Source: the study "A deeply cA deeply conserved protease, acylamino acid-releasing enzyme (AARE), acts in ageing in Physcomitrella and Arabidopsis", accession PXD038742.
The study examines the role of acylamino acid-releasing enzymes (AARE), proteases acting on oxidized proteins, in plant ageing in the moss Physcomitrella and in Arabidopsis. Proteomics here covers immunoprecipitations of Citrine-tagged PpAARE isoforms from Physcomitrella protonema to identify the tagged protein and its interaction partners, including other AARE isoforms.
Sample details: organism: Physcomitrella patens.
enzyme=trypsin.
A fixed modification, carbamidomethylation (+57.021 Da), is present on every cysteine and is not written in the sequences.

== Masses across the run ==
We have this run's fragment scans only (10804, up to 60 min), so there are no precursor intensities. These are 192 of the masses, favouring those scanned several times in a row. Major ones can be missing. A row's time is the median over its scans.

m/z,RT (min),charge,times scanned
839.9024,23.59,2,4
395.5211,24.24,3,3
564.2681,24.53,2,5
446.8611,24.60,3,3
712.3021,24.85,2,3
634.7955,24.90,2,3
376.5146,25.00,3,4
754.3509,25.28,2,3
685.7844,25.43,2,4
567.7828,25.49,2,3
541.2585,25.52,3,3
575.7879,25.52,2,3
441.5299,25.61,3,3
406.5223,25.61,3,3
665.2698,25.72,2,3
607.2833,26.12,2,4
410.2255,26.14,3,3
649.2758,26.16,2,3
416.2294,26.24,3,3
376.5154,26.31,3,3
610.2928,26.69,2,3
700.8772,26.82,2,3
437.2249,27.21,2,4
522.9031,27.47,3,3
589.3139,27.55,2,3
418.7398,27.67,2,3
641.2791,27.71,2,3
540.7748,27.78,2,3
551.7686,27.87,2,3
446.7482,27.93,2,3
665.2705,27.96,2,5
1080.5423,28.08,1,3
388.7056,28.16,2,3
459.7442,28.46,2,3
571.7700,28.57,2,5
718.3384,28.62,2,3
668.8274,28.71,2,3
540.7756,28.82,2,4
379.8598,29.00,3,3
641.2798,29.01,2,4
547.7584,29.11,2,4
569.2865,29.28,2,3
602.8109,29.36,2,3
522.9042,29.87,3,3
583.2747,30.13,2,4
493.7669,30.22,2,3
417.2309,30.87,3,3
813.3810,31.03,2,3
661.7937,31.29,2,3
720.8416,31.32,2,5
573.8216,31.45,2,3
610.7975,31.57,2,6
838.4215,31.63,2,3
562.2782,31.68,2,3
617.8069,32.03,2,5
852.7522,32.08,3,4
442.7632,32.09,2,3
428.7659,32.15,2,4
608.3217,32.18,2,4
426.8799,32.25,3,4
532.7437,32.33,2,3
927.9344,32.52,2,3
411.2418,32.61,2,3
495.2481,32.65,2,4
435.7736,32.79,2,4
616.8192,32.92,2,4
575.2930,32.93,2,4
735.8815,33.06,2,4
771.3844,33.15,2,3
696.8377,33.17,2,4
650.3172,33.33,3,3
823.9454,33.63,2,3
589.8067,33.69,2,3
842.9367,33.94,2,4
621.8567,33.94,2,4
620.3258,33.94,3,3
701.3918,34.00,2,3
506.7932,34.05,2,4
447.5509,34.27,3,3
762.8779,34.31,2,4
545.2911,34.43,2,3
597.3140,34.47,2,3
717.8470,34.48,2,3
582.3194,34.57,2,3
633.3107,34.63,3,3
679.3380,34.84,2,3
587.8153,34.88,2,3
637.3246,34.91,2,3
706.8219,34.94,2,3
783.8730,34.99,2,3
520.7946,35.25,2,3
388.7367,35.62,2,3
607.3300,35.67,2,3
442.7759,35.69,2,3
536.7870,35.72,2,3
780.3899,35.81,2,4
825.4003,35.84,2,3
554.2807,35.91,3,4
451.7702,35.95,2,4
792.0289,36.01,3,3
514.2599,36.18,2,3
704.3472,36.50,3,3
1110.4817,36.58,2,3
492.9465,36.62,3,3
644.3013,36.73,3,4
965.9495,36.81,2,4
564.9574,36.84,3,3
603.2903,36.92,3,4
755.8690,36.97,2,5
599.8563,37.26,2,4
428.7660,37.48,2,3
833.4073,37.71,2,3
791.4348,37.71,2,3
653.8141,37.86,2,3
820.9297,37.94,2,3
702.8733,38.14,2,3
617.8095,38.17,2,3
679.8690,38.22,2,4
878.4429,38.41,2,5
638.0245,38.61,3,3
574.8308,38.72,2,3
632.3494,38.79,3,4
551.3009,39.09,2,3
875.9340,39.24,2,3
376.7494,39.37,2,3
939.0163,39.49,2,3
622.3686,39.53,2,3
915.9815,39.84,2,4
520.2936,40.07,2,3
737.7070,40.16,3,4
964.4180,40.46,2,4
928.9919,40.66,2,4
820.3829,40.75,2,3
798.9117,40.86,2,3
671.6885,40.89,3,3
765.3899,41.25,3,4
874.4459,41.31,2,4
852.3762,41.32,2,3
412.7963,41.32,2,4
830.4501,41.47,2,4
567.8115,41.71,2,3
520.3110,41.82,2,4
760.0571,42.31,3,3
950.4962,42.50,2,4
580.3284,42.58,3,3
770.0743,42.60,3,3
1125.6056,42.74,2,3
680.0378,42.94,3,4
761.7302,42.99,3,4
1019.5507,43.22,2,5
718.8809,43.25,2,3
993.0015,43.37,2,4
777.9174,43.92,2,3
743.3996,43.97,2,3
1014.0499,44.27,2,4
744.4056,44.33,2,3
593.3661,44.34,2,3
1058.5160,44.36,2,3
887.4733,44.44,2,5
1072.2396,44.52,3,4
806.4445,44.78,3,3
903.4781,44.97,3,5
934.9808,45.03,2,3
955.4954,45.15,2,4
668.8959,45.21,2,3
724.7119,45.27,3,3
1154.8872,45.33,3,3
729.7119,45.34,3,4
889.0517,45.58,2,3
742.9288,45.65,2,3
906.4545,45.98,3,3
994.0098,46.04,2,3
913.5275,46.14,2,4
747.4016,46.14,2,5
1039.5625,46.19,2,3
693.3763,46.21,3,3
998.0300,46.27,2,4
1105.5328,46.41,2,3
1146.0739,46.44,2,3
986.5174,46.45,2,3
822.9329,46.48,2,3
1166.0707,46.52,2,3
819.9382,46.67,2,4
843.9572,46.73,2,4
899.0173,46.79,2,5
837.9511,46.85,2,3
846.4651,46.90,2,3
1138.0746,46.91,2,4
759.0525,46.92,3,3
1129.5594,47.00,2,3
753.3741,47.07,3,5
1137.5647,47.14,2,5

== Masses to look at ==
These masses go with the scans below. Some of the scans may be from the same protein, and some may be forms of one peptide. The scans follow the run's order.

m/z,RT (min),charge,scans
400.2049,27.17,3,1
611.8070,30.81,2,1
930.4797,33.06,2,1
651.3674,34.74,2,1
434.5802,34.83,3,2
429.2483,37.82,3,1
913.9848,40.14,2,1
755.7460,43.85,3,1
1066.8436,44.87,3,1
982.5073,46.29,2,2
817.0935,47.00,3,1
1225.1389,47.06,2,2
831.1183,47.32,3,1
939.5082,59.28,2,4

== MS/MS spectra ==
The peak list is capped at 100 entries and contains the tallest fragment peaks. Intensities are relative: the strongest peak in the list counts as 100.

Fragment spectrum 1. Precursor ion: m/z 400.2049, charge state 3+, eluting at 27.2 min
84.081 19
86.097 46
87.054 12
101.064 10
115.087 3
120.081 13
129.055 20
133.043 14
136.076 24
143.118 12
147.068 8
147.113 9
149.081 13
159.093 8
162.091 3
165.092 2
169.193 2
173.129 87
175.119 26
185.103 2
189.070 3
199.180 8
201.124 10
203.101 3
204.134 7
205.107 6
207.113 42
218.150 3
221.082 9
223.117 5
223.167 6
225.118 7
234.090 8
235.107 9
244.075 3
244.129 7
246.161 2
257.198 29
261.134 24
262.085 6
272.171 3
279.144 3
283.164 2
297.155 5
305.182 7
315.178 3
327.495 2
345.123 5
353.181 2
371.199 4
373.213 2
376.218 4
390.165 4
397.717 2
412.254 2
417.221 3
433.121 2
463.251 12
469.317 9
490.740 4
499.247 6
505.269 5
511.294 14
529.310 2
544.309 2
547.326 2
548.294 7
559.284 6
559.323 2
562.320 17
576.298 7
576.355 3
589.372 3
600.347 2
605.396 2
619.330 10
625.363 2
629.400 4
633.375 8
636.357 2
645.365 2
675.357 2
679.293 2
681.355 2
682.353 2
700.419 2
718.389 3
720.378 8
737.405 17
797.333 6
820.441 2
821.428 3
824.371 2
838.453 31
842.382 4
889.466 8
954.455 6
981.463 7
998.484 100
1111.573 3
Best match: SLCTTAAYRR [confident, 99%]
Protein: AAA+ ATPase domain-containing protein (LOC112295200, A0A2K1J1A3, Physcomitrium patens)
Annotated peaks: 998.484 y8, 173.129 a2, 86.097 Imm-L/I, 838.453 y7, 175.119 y1, 136.076 Imm-Y, 737.405 y6, 133.043 Imm-C(cam), 201.124 b2, 619.330 y5-NH3, 720.378 y6-NH3, 234.090 internal-CT-CO, 981.463 y8-NH3, 244.129 internal-TAA, 548.294 y4-NH3, 262.085 internal-CT, 490.740 y8-H2O(2+), 203.101 internal-TT, 821.428 y7-NH3, 1111.573 y9, 244.075 internal-CT-H2O, 820.441 y7-H2O, 636.357 y5, 283.164 y4(2+)
Probably mixed in: SFVSATGK (2+), giving 147.113 y1, 204.134 y2, 235.107 b2, 305.182 y3, 376.218 y4, 463.251 y5, 562.320 y6

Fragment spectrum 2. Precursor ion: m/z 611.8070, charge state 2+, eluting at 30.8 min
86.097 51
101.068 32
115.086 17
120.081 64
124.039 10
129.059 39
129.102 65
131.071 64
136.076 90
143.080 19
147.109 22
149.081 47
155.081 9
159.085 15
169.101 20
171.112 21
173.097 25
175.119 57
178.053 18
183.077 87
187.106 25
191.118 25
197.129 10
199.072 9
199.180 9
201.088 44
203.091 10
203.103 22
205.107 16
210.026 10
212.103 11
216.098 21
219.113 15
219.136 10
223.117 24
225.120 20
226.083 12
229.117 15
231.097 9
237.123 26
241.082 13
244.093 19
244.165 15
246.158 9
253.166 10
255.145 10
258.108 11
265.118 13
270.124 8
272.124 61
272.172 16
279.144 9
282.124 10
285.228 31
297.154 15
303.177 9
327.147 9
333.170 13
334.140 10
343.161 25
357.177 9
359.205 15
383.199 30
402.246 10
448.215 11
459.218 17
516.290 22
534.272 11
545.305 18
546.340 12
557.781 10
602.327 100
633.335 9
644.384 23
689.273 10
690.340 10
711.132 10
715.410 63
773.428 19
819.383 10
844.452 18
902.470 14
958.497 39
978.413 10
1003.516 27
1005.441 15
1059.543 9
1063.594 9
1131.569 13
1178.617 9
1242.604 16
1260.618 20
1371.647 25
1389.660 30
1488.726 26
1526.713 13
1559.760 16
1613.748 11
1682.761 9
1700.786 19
Best match: YTNELGSVSPR [confident, 99%]
Protein: a variant or close relative of AAA+ ATPase domain-containing protein (LOC112295200, A0A2K1J1A3, Physcomitrium patens)
Annotated peaks: 602.327 y6, 136.076 Imm-Y, 715.410 y7, 175.119 y1, 86.097 Imm-L/I, 958.497 y9, 237.123 a2, 545.305 y5, 844.452 y8, 272.172 y2, 359.205 y3, 265.118 b2, 255.145 y2-NH3, 1059.543 y10, 357.177 internal-NEL

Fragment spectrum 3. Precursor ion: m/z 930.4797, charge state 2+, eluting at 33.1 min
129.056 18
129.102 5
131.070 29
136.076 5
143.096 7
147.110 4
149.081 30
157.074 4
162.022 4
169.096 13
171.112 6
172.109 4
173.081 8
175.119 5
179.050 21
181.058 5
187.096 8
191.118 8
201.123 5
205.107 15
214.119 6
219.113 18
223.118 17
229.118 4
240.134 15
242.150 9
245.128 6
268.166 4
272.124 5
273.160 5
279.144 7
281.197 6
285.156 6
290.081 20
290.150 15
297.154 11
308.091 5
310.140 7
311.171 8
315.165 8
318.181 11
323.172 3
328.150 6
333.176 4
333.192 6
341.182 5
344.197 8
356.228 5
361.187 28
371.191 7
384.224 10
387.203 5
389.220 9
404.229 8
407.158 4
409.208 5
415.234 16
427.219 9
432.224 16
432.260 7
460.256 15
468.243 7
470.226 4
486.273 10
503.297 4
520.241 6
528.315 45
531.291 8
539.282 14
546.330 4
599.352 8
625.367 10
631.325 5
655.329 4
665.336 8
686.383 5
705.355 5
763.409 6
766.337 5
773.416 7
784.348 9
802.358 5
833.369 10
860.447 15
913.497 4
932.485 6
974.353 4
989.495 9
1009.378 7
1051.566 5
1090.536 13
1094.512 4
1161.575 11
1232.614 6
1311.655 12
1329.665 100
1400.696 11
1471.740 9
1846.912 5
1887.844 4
Best match: FAVAAAPAATESSSAPAAAAK [confident, 99%]
Protein: 60S acidic ribosomal protein P0 (LOC112284913, A9RZU5, Physcomitrium patens)
Annotated peaks: 1329.665 y15, 528.315 y6, 219.113 b2, 240.134 internal-AAP, 860.447 y10, 460.256 b5, 1090.536 y12, 1311.655 y15-H2O, 318.181 b3, 1400.696 y16, 1161.575 y13, 389.220 b4, 242.150 internal-AVA, 1471.740 y17, 989.495 y11, 665.336 y15(2+), 599.352 y7, 311.171 internal-AAAP, 191.118 a2, 531.291 b6, 432.260 a5, 773.416 y9, 1232.614 y14, 214.119 internal-AAA, 285.156 internal-AAAA, 201.123 y2-NH3, 341.182 internal-PAAT, 686.383 y8, 129.102 y1-H2O, 503.297 a6, 470.226 internal-PAATE

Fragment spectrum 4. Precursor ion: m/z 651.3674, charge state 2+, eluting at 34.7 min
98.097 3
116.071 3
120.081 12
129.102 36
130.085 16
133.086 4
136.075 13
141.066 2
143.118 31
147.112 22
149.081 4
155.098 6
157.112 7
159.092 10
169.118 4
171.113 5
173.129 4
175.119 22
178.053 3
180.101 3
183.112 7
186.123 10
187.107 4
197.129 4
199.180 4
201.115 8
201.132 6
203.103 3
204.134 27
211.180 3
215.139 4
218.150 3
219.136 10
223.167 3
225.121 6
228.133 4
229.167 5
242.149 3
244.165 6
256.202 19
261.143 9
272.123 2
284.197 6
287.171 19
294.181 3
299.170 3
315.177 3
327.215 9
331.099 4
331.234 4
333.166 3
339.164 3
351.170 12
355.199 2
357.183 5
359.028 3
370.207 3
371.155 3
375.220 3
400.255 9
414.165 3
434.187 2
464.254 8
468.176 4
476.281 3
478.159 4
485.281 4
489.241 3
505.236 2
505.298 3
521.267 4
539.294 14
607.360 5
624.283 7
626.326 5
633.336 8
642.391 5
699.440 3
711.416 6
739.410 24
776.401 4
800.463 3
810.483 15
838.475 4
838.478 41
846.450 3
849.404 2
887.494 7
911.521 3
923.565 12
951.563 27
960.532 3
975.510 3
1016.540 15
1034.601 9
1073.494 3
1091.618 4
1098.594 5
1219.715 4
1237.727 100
Best match: GLRPDSIVLM[Oxidation]GK [confident, 99%]
Protein: 60S acidic ribosomal protein P0 (LOC112284913, A9RZU5, Physcomitrium patens)
Annotated peaks: 838.478 b8, 129.102 y1-H2O, 143.118 a2, 204.134 y2, 951.563 b9, 739.410 b7, 147.112 y1, 287.171 y3-CH4SO, 130.085 y1-NH3, 810.483 a8, 539.294 b5, 351.170 y3, 923.565 a9, 186.123 y2-H2O, 327.215 b3, 400.255 y4-CH4SO, 1034.601 b10-CH4SO, 464.254 y4, 711.416 a7, 171.113 b2, 626.326 b6, 1098.594 b10, 187.107 y2-NH3, 1091.618 b11-CH4SO, 911.521 y9-CH4SO, 476.281 b9(2+), 370.207 b7(2+), 699.440 y7-CH4SO, 975.510 y9

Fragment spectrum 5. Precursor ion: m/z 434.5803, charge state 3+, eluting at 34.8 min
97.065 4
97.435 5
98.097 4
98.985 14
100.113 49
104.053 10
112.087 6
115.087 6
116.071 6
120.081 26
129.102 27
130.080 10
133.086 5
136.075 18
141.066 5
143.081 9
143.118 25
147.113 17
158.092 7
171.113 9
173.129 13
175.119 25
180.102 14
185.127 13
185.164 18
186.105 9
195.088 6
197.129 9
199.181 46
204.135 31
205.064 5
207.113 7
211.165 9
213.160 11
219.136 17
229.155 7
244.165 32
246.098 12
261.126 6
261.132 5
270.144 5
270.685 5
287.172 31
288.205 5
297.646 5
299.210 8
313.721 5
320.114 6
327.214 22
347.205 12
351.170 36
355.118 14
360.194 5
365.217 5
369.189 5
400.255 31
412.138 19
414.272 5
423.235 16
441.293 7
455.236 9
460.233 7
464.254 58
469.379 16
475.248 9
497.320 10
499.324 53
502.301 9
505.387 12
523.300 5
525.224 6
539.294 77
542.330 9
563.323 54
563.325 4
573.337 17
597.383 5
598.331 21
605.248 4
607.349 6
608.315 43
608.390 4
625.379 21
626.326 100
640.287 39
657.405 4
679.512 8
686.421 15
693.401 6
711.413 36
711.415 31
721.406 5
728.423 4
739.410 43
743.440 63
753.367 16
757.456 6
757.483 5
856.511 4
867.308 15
Same neutral mass as scan 4, at another charge and at about the same time. Shared peaks include scan 4's b3, b5, b6, b7, y1, y2, y3 and y4.
Best match: GLRPDSIVLM[Oxidation]GK [confident, 99%]
Protein: 60S acidic ribosomal protein P0 (LOC112284913, A9RZU5, Physcomitrium patens)
Annotated peaks: 626.326 b6, 539.294 b5, 464.254 y4, 563.323 y5, 499.324 y5-CH4SO, 739.410 b7, 608.315 b6-H2O, 351.170 y3, 287.172 y3-CH4SO, 711.415 a7, 204.135 y2, 400.255 y4-CH4SO, 129.102 y1-H2O, 143.118 a2, 327.214 b3, 598.331 a6, 147.113 y1, 104.053 Imm-M, 171.113 b2, 112.087 Imm-R-NH3, 360.194 internal-VLM[Oxidation], 369.189 internal-RPD, 721.406 b7-H2O

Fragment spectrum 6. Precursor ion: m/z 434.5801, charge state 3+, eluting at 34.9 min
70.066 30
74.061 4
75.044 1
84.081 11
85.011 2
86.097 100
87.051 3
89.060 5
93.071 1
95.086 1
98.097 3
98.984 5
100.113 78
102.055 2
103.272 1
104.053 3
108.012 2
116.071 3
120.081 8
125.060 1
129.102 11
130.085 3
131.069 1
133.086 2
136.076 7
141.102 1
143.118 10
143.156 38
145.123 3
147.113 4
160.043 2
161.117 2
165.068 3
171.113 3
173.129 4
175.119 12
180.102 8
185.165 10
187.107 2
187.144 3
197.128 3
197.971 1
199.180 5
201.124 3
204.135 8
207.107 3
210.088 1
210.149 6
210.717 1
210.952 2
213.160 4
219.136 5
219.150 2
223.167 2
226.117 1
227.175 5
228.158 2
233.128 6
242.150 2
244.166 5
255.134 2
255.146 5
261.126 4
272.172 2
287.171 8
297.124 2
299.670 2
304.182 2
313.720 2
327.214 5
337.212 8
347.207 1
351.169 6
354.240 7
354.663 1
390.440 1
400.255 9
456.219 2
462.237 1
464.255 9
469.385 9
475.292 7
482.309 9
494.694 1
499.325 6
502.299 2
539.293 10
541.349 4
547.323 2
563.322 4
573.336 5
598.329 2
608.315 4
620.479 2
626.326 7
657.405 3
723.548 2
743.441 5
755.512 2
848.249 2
The same precursor as scan 5 and at about the same time. Recurring here: that scan's b3, b5, b6, y1, y2, y3, y4 and y5.
Best match: GLRPDSIVLM[Oxidation]GK [confident, 99%]
Protein: 60S acidic ribosomal protein P0 (LOC112284913, A9RZU5, Physcomitrium patens)
Annotated peaks: 86.097 Imm-L/I, 70.066 Imm-P, 84.081 Imm-K-NH3, 129.102 y1-H2O, 539.293 b5, 143.118 a2, 464.255 y4, 400.255 y4-CH4SO, 204.135 y2, 287.171 y3-CH4SO, 626.326 b6, 499.325 y5-CH4SO, 351.169 y3, 327.214 b3, 147.113 y1, 563.322 y5, 74.061 y1(2+), 608.315 b6-H2O, 130.085 y1-NH3, 104.053 Imm-M, 171.113 b2, 598.329 a6, 456.219 internal-RPDS, 187.107 y2-NH3

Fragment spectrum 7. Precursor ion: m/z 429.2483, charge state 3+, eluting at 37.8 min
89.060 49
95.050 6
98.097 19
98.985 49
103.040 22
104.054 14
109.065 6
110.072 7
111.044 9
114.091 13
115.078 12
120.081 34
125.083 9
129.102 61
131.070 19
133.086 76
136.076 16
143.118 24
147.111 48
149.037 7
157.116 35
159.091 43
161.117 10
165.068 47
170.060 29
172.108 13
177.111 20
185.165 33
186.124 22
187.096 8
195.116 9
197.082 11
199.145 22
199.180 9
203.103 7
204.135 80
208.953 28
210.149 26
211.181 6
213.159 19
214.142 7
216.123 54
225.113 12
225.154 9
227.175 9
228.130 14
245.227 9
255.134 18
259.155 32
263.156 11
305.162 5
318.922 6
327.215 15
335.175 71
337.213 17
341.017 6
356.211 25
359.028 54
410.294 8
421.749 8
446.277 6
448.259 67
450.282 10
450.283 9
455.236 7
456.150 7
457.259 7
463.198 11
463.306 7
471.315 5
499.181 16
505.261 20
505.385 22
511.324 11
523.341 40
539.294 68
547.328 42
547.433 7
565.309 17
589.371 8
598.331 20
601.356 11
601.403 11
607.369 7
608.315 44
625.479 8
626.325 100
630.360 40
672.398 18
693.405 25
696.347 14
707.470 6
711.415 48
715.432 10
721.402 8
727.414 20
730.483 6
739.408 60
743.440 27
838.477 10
Compared with scan 6, the neutral mass is about 16.00 Da lighter. Shared peaks include that scan's b3, b5, b6, y1 and y2. Moved by the same mass: that scan's y3 to 335.175, y4 to 448.259, y5 to 547.328.
Best match: GLRPDSIVLMGK [confident, 99%]
Protein: 60S acidic ribosomal protein P0 (LOC112284913, A9RZU5, Physcomitrium patens)
Annotated peaks: 626.325 b6, 204.135 y2, 335.175 y3, 539.294 b5, 448.259 y4, 129.102 y1-H2O, 739.408 b7, 147.111 y1, 711.415 a7, 608.315 b6-H2O, 547.328 y5, 143.118 a2, 186.124 y2-H2O, 598.331 a6, 327.215 b3, 104.054 Imm-M, 838.477 b8, 721.402 b7-H2O

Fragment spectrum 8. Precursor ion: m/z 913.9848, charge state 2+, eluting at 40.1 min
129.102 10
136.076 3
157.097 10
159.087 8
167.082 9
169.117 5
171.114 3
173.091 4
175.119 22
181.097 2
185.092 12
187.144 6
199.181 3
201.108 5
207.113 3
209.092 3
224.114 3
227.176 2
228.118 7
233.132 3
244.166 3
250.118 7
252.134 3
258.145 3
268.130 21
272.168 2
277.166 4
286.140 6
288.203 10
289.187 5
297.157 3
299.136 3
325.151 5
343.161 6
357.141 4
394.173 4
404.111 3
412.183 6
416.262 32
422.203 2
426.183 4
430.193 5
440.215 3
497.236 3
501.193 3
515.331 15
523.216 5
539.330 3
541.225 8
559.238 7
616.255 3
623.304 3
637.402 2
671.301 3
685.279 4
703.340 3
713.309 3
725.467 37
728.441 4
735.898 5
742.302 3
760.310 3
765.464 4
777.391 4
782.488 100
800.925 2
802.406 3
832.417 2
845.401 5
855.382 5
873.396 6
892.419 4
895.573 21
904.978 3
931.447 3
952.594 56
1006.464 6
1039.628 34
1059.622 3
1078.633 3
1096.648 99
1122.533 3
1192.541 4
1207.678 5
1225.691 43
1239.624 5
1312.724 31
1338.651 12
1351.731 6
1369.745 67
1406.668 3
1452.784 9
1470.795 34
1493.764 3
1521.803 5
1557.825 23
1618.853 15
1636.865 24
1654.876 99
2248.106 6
Best match: ATPSTGSEGSGLGPLVQLR [confident, 99%]
Protein: AAA+ ATPase domain-containing protein (LOC112295200, A0A2K1J1A3, Physcomitrium patens)
Annotated peaks: 782.488 y7, 1654.876 y17, 1096.648 y11, 1369.745 y14, 952.594 y9, 1225.691 y12, 725.467 y6, 1470.795 y15, 1039.628 y10, 416.262 y3, 1312.724 y13, 1636.865 y17-H2O, 1557.825 y16, 175.119 y1, 268.130 internal-TPS-H2O, 895.573 y8, 515.331 y4, 185.092 internal-PS, 157.097 internal-PS-CO, 288.203 y2, 1452.784 y15-H2O, 167.082 internal-PS-H2O, 559.238 internal-PSTGSE, 286.140 internal-TPS, 343.161 internal-PSTG, 1351.731 y14-H2O, 430.193 internal-PSTGS, 1207.678 y12-H2O, 735.898 y15(2+), 173.091 b2, 765.464 y7-NH3, 440.215 b5-H2O, 1078.633 y11-H2O, 258.145 internal-SGL, 904.978 p-H2O(2+), 252.134 b3-H2O, 713.309 b8-H2O, 171.114 internal-GL, 497.236 b6-H2O

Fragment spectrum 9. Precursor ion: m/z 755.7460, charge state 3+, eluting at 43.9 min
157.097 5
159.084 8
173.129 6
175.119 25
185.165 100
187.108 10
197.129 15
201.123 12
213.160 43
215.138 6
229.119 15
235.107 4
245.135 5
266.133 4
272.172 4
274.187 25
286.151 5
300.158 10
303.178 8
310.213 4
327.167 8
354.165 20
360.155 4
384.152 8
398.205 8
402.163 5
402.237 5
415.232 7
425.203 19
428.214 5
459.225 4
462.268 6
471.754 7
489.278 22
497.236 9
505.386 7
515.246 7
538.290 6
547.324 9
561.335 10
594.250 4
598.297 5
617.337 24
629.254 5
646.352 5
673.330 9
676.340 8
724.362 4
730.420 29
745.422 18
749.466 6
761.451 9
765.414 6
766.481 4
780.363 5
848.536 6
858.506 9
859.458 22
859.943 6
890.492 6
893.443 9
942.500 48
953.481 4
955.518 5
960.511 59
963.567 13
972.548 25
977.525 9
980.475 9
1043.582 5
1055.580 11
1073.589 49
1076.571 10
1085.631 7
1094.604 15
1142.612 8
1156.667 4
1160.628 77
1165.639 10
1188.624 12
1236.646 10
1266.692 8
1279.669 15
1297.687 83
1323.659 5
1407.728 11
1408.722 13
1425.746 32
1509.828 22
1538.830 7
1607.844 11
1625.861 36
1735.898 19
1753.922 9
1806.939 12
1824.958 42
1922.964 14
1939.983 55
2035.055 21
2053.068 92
Best match: LVIDAQSLQHSLTELQSVQR [confident, 99%]
Protein: AAA+ ATPase domain-containing protein (LOC112295200, A0A2K1J1A3, Physcomitrium patens)
Annotated peaks: 185.165 a2, 2053.068 y18, 1297.687 y11, 1160.628 y10, 960.511 y8, 1939.983 y17, 1073.589 y9, 942.500 y8-H2O, 213.160 b2, 1824.958 y16, 1625.861 y14, 1425.746 y12, 730.420 y6, 175.119 y1, 617.337 y5, 489.278 y4, 859.458 y7, 2035.055 y18-H2O, 1735.898 y15-H2O, 1279.669 y11-H2O, 229.119 internal-ID, 197.129 internal-LT-H2O, 1922.964 y17-NH3, 1408.722 y12-NH3, 201.123 internal-SL, 1806.939 y16-H2O, 1055.580 y9-H2O, 1407.728 y12-H2O, 1607.844 y14-H2O, 187.108 internal-SV, 1076.571 y19(2+), 1753.922 y15, 1142.612 y10-H2O, 303.178 y2, 1538.830 y13, 471.754 y8-H2O(2+), 215.138 internal-LT, 173.129 internal-SL-CO, 286.151 y2-NH3, 428.214 internal-IDAQ, 402.163 internal-DAQS
Probably mixed in: QGENSLLFSVNPSESLVLSSR (3+), giving 462.268 y4, 561.335 y5, 761.451 y7, 890.492 y8, 977.525 y9, 1188.624 y11

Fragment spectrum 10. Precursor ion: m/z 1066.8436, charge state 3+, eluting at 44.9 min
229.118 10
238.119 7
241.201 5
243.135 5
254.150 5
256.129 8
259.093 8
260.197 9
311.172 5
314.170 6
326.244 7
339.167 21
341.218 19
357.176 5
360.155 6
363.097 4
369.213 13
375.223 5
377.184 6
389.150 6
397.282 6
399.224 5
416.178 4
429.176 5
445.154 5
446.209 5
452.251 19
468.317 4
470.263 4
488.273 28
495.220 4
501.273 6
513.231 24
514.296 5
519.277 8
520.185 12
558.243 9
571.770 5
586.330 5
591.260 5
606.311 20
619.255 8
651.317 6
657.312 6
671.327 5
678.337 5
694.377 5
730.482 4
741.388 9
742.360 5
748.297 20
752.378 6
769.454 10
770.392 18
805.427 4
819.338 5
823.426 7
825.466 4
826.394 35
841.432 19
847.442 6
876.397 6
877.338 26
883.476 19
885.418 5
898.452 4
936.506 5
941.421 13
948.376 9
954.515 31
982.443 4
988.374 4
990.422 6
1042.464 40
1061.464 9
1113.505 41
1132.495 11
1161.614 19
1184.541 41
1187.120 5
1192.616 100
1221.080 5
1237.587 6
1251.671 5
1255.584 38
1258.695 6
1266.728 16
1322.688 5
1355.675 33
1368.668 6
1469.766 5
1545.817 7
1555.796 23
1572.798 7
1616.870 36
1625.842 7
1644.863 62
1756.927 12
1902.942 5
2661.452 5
Best match: VILAEEDLAPDFCVEELAAATDGYSGSDLK [confident, 99%]
Protein: AAA+ ATPase domain-containing protein (LOC112295200, A0A2K1J1A3, Physcomitrium patens)
Annotated peaks: 1113.505 y11, 1184.541 y12, 1042.464 y10, 1255.584 y13, 826.394 y8, 954.515 b9, 748.297 internal-PDFCVE, 606.311 y6, 883.476 b8, 770.392 b7, 941.421 y9, 520.185 internal-PDFC, 260.197 y2, 619.255 internal-PDFCV, 519.277 y5, 326.244 b3, 1368.668 y14, 397.282 b4, 389.150 internal-CVE, 360.155 internal-PDF, 752.378 b7-H2O, 314.170 internal-LAE, 936.506 b9-H2O, 445.154 internal-AEED, 375.223 y3

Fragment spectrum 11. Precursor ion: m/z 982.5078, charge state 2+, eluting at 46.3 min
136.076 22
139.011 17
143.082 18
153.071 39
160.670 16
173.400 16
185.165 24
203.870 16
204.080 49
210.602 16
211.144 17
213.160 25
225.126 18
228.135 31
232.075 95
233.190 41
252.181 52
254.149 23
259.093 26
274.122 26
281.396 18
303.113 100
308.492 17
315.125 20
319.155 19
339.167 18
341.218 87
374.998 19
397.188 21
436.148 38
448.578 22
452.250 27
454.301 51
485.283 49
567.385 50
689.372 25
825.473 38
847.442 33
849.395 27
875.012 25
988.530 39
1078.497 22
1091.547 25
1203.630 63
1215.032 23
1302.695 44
Best match: LVQLLEEYSQVLICAAD [confident, 99%]
Protein: 60S acidic ribosomal protein P0 (LOC112284913, A9RZU5, Physcomitrium patens)
Annotated peaks: 303.113 internal-CAA, 341.218 b3, 1203.630 b10, 454.301 b4, 567.385 b5, 1302.695 b11, 988.530 b8, 436.148 y4, 825.473 b7, 213.160 b2, 185.165 a2, 136.076 Imm-Y

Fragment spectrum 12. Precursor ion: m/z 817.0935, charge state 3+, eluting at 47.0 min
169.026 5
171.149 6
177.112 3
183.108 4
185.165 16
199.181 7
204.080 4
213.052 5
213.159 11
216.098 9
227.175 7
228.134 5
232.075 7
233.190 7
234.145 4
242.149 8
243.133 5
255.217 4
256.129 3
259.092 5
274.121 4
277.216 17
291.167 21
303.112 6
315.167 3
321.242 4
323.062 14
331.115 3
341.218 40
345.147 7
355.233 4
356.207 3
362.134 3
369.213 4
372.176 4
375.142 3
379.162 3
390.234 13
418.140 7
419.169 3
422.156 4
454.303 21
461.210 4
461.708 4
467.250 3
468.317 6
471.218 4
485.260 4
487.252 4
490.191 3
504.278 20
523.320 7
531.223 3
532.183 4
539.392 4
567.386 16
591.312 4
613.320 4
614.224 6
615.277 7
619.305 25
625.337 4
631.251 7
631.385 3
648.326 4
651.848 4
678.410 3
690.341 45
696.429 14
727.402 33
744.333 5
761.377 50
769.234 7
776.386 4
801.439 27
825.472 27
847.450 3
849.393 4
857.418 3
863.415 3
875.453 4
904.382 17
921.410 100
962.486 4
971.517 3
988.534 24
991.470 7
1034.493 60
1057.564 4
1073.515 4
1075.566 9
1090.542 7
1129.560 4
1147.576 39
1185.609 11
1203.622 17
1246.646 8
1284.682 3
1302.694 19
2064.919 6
Relative to scan 11, this peptide measures about 485.26 Da heavier. The peaks in common include scan 11's b2, b3, b4, b5, b7, b8, b10 and b11. Shifted by that mass: scan 11's y4 to 921.410 (y9 here).
Best match: LVQLLEEYSQVLICAADNVGSK [confident, 99%]
Protein: 60S acidic ribosomal protein P0 (LOC112284913, A9RZU5, Physcomitrium patens)
Annotated peaks: 921.410 y9, 1034.493 y10, 761.377 y8, 690.341 y7, 341.218 b3, 1147.576 y11, 825.472 b7, 619.305 y6, 988.534 b8, 291.167 y3, 454.303 b4, 504.278 y5, 1302.694 b11, 904.382 y9-NH3, 1203.622 b10, 567.386 b5, 185.165 a2, 696.429 b6, 390.234 y4, 213.159 b2, 1185.609 b10-H2O, 216.098 internal-SQ, 1075.566 b9, 1246.646 y12, 242.149 internal-QL, 418.140 internal-CAAD, 199.181 internal-LL-CO, 227.175 internal-LL, 232.075 internal-CA, 303.112 internal-CAA, 243.133 internal-LE, 228.134 internal-VQ, 259.092 internal-EE, 234.145 y2, 485.260 internal-LLEE, 204.080 internal-CA-CO, 461.708 y9(2+) isotope, 1057.564 b9-H2O, 422.156 internal-EEY, 355.233 internal-QLL, 1129.560 y11-H2O, 461.210 y9(2+), 487.252 y5-NH3, 539.392 a5, 274.121 internal-IC, 372.176 internal-LEE, 971.517 b8-NH3, 1284.682 b11-H2O, 379.162 internal-YSQ, 315.167 internal-SQV

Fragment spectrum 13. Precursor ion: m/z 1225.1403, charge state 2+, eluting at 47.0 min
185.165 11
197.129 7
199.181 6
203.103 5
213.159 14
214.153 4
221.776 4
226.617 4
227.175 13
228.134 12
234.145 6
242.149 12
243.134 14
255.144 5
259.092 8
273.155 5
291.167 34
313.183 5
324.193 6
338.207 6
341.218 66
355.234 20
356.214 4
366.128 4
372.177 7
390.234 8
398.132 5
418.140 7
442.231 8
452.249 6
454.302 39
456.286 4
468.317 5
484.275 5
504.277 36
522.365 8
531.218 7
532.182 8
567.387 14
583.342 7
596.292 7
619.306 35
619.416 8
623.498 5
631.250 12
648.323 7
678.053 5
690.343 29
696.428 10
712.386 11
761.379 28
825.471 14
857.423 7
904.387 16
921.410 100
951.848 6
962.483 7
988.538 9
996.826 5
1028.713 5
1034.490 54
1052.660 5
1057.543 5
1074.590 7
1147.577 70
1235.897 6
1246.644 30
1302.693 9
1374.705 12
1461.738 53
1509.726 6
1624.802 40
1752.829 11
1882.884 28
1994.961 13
Same neutral mass as scan 12, in a different charge state and at about the same time. Shared peaks include that scan's y5, y6, y7, y8, y9, y10, y11 and y12.
Best match: LVQLLEEYSQVLICAADNVGSK [confident, 99%]
Protein: 60S acidic ribosomal protein P0 (LOC112284913, A9RZU5, Physcomitrium patens)
Annotated peaks: 921.410 y9, 1147.577 y11, 341.218 b3, 1034.490 y10, 1461.738 y14, 1624.802 y15, 454.302 b4, 504.277 y5, 619.306 y6, 291.167 y3, 1246.644 y12, 690.343 y7, 1882.884 y17, 761.379 y8, 355.234 internal-QLL, 904.387 y9-NH3, 825.471 b7, 243.134 internal-LE, 213.159 b2, 567.387 b5, 227.175 internal-LL, 1374.705 y13, 228.134 internal-VQ, 242.149 internal-QL, 185.165 a2, 696.428 b6, 988.538 b8, 1302.693 b11, 259.092 internal-EE, 390.234 y4, 372.177 internal-LEE, 418.140 internal-CAAD, 234.145 y2, 324.193 b3-NH3, 199.181 internal-LL-CO, 484.275 internal-QLLE, 273.155 y3-H2O, 214.153 internal-QL-CO

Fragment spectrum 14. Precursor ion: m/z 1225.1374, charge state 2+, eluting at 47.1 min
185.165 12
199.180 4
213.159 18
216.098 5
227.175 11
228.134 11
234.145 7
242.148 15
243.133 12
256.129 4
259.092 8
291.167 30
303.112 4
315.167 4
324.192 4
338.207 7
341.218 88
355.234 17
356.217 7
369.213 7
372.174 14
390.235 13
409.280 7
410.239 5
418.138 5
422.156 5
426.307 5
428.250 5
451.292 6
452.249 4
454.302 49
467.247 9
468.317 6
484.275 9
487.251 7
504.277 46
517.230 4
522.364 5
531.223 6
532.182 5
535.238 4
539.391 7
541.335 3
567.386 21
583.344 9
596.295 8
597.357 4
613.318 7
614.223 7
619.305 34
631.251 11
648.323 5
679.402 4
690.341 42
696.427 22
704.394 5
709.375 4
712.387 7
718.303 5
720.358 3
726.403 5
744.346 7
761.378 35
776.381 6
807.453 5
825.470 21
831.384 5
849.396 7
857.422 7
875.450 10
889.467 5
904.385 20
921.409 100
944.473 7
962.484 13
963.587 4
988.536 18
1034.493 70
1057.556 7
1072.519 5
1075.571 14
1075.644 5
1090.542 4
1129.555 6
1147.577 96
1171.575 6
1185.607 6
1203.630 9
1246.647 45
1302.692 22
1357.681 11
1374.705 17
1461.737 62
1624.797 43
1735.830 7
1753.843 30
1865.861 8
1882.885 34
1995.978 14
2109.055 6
The same neutral mass as scan 12, at another charge and at about the same time. Shared peaks include scan 12's y5, y6, y7, y8, y9, y10, y11 and y12.
Best match: LVQLLEEYSQVLICAADNVGSK [confident, 99%]
Protein: 60S acidic ribosomal protein P0 (LOC112284913, A9RZU5, Physcomitrium patens)
Annotated peaks: 921.409 y9, 1147.577 y11, 341.218 b3, 1034.493 y10, 1461.737 y14, 454.302 b4, 504.277 y5, 1246.647 y12, 1624.797 y15, 690.341 y7, 761.378 y8, 1882.885 y17, 619.305 y6, 291.167 y3, 1753.843 y16, 696.427 b6, 1302.692 b11, 567.386 b5, 825.470 b7, 904.385 y9-NH3, 213.159 b2, 988.536 b8, 355.234 internal-QLL, 1374.705 y13, 242.148 internal-QL, 1075.571 b9, 1995.978 y18, 372.174 internal-LEE, 390.235 y4, 243.133 internal-LE, 185.165 a2, 228.134 internal-VQ, 227.175 internal-LL, 1357.681 y13-NH3, 484.275 internal-QLLE, 1203.630 b10, 1865.861 y17-NH3, 259.092 internal-EE, 539.391 a5, 234.145 y2, 744.346 y8-NH3, 356.217 internal-LLE, 338.207 internal-LLE-H2O, 1057.556 b9-H2O, 1735.830 y16-H2O, 487.251 y5-NH3, 1185.607 b10-H2O, 2109.055 y19, 216.098 internal-SQ, 418.138 internal-CAAD, 426.307 a4, 422.156 internal-EEY, 428.250 internal-SQVL, 199.180 internal-LL-CO, 324.192 b3-NH3, 679.402 b6-NH3, 303.112 internal-CAA, 315.167 internal-SQV, 535.238 internal-LEEY

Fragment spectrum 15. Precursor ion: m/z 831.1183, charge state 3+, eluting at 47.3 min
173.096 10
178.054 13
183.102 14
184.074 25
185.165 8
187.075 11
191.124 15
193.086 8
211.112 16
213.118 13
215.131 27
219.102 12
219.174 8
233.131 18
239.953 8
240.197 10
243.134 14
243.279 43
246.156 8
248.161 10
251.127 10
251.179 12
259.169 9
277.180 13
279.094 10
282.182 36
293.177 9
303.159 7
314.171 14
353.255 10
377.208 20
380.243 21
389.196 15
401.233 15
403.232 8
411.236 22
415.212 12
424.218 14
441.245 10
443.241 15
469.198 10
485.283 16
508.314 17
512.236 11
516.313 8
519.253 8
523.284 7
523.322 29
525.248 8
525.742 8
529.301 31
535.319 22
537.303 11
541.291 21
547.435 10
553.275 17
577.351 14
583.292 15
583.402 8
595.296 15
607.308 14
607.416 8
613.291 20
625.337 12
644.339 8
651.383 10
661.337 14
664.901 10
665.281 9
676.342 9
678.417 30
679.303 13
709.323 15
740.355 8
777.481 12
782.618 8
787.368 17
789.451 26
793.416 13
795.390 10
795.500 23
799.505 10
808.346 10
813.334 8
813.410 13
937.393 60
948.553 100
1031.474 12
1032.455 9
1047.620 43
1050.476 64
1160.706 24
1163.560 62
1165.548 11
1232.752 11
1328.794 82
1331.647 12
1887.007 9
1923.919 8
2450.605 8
Best match: TGNKDYEELLPALVGNVGLIFTK [confident, 99%]
Protein: 60S acidic ribosomal protein P0 (LOC112284913, A9RZU5, Physcomitrium patens)
Annotated peaks: 948.553 y9, 1328.794 y13, 1050.476 b9, 1163.560 b10, 937.393 b8, 1047.620 y10, 282.182 internal-LPA, 678.417 y6, 1160.706 y11, 380.243 y7-H2O(2+), 508.314 y4, 679.303 b6, 777.481 y7, 1331.647 b12, 469.198 b8(2+), 248.161 y2, 808.346 b7, 664.901 y13(2+), 1032.455 b9-H2O, 525.742 b9(2+)

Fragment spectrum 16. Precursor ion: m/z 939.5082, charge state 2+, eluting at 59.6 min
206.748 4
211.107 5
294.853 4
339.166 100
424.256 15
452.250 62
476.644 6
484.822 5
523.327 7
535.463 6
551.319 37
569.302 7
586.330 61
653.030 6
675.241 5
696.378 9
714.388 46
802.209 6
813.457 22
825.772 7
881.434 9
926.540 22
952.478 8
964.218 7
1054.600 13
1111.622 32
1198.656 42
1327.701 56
Best match: unidentified

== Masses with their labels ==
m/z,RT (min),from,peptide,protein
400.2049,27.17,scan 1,SLCTTAAYRR,AAA+ ATPase domain-containing protein (A0A2K1J1A3)
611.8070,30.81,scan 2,YTNELGSVSPR,a variant or close relative of AAA+ ATPase domain-containing protein (A0A2K1J1A3)
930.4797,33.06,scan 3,FAVAAAPAATESSSAPAAAAK,60S acidic ribosomal protein P0 (A9RZU5)
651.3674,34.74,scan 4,GLRPDSIVLM[Oxidation]GK,60S acidic ribosomal protein P0 (A9RZU5)
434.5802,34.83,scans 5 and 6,GLRPDSIVLM[Oxidation]GK,60S acidic ribosomal protein P0 (A9RZU5)
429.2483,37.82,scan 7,GLRPDSIVLMGK,60S acidic ribosomal protein P0 (A9RZU5)
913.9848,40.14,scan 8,ATPSTGSEGSGLGPLVQLR,AAA+ ATPase domain-containing protein (A0A2K1J1A3)
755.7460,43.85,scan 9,LVIDAQSLQHSLTELQSVQR,AAA+ ATPase domain-containing protein (A0A2K1J1A3)
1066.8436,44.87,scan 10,VILAEEDLAPDFCVEELAAATDGYSGSDLK,AAA+ ATPase domain-containing protein (A0A2K1J1A3)
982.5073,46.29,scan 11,LVQLLEEYSQVLICAAD,60S acidic ribosomal protein P0 (A9RZU5)
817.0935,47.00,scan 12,LVQLLEEYSQVLICAADNVGSK,60S acidic ribosomal protein P0 (A9RZU5)
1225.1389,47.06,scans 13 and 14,LVQLLEEYSQVLICAADNVGSK,60S acidic ribosomal protein P0 (A9RZU5)
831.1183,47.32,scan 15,TGNKDYEELLPALVGNVGLIFTK,60S acidic ribosomal protein P0 (A9RZU5)
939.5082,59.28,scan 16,unknown,-

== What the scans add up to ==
- Scans 1, 2, 8, 9 and 10: 5 peptides of AAA+ ATPase domain-containing protein (LOC112295200, A0A2K1J1A3, Physcomitrium patens) or of its close relatives.
- Scans 3, 4, 5, 6, 7, 11, 12, 13, 14 and 15: 5 peptides of 60S acidic ribosomal protein P0 (LOC112284913, A9RZU5, Physcomitrium patens). These scans cover residues 18-39, 47-58, 73-95 and 278-298 of its 319 residues.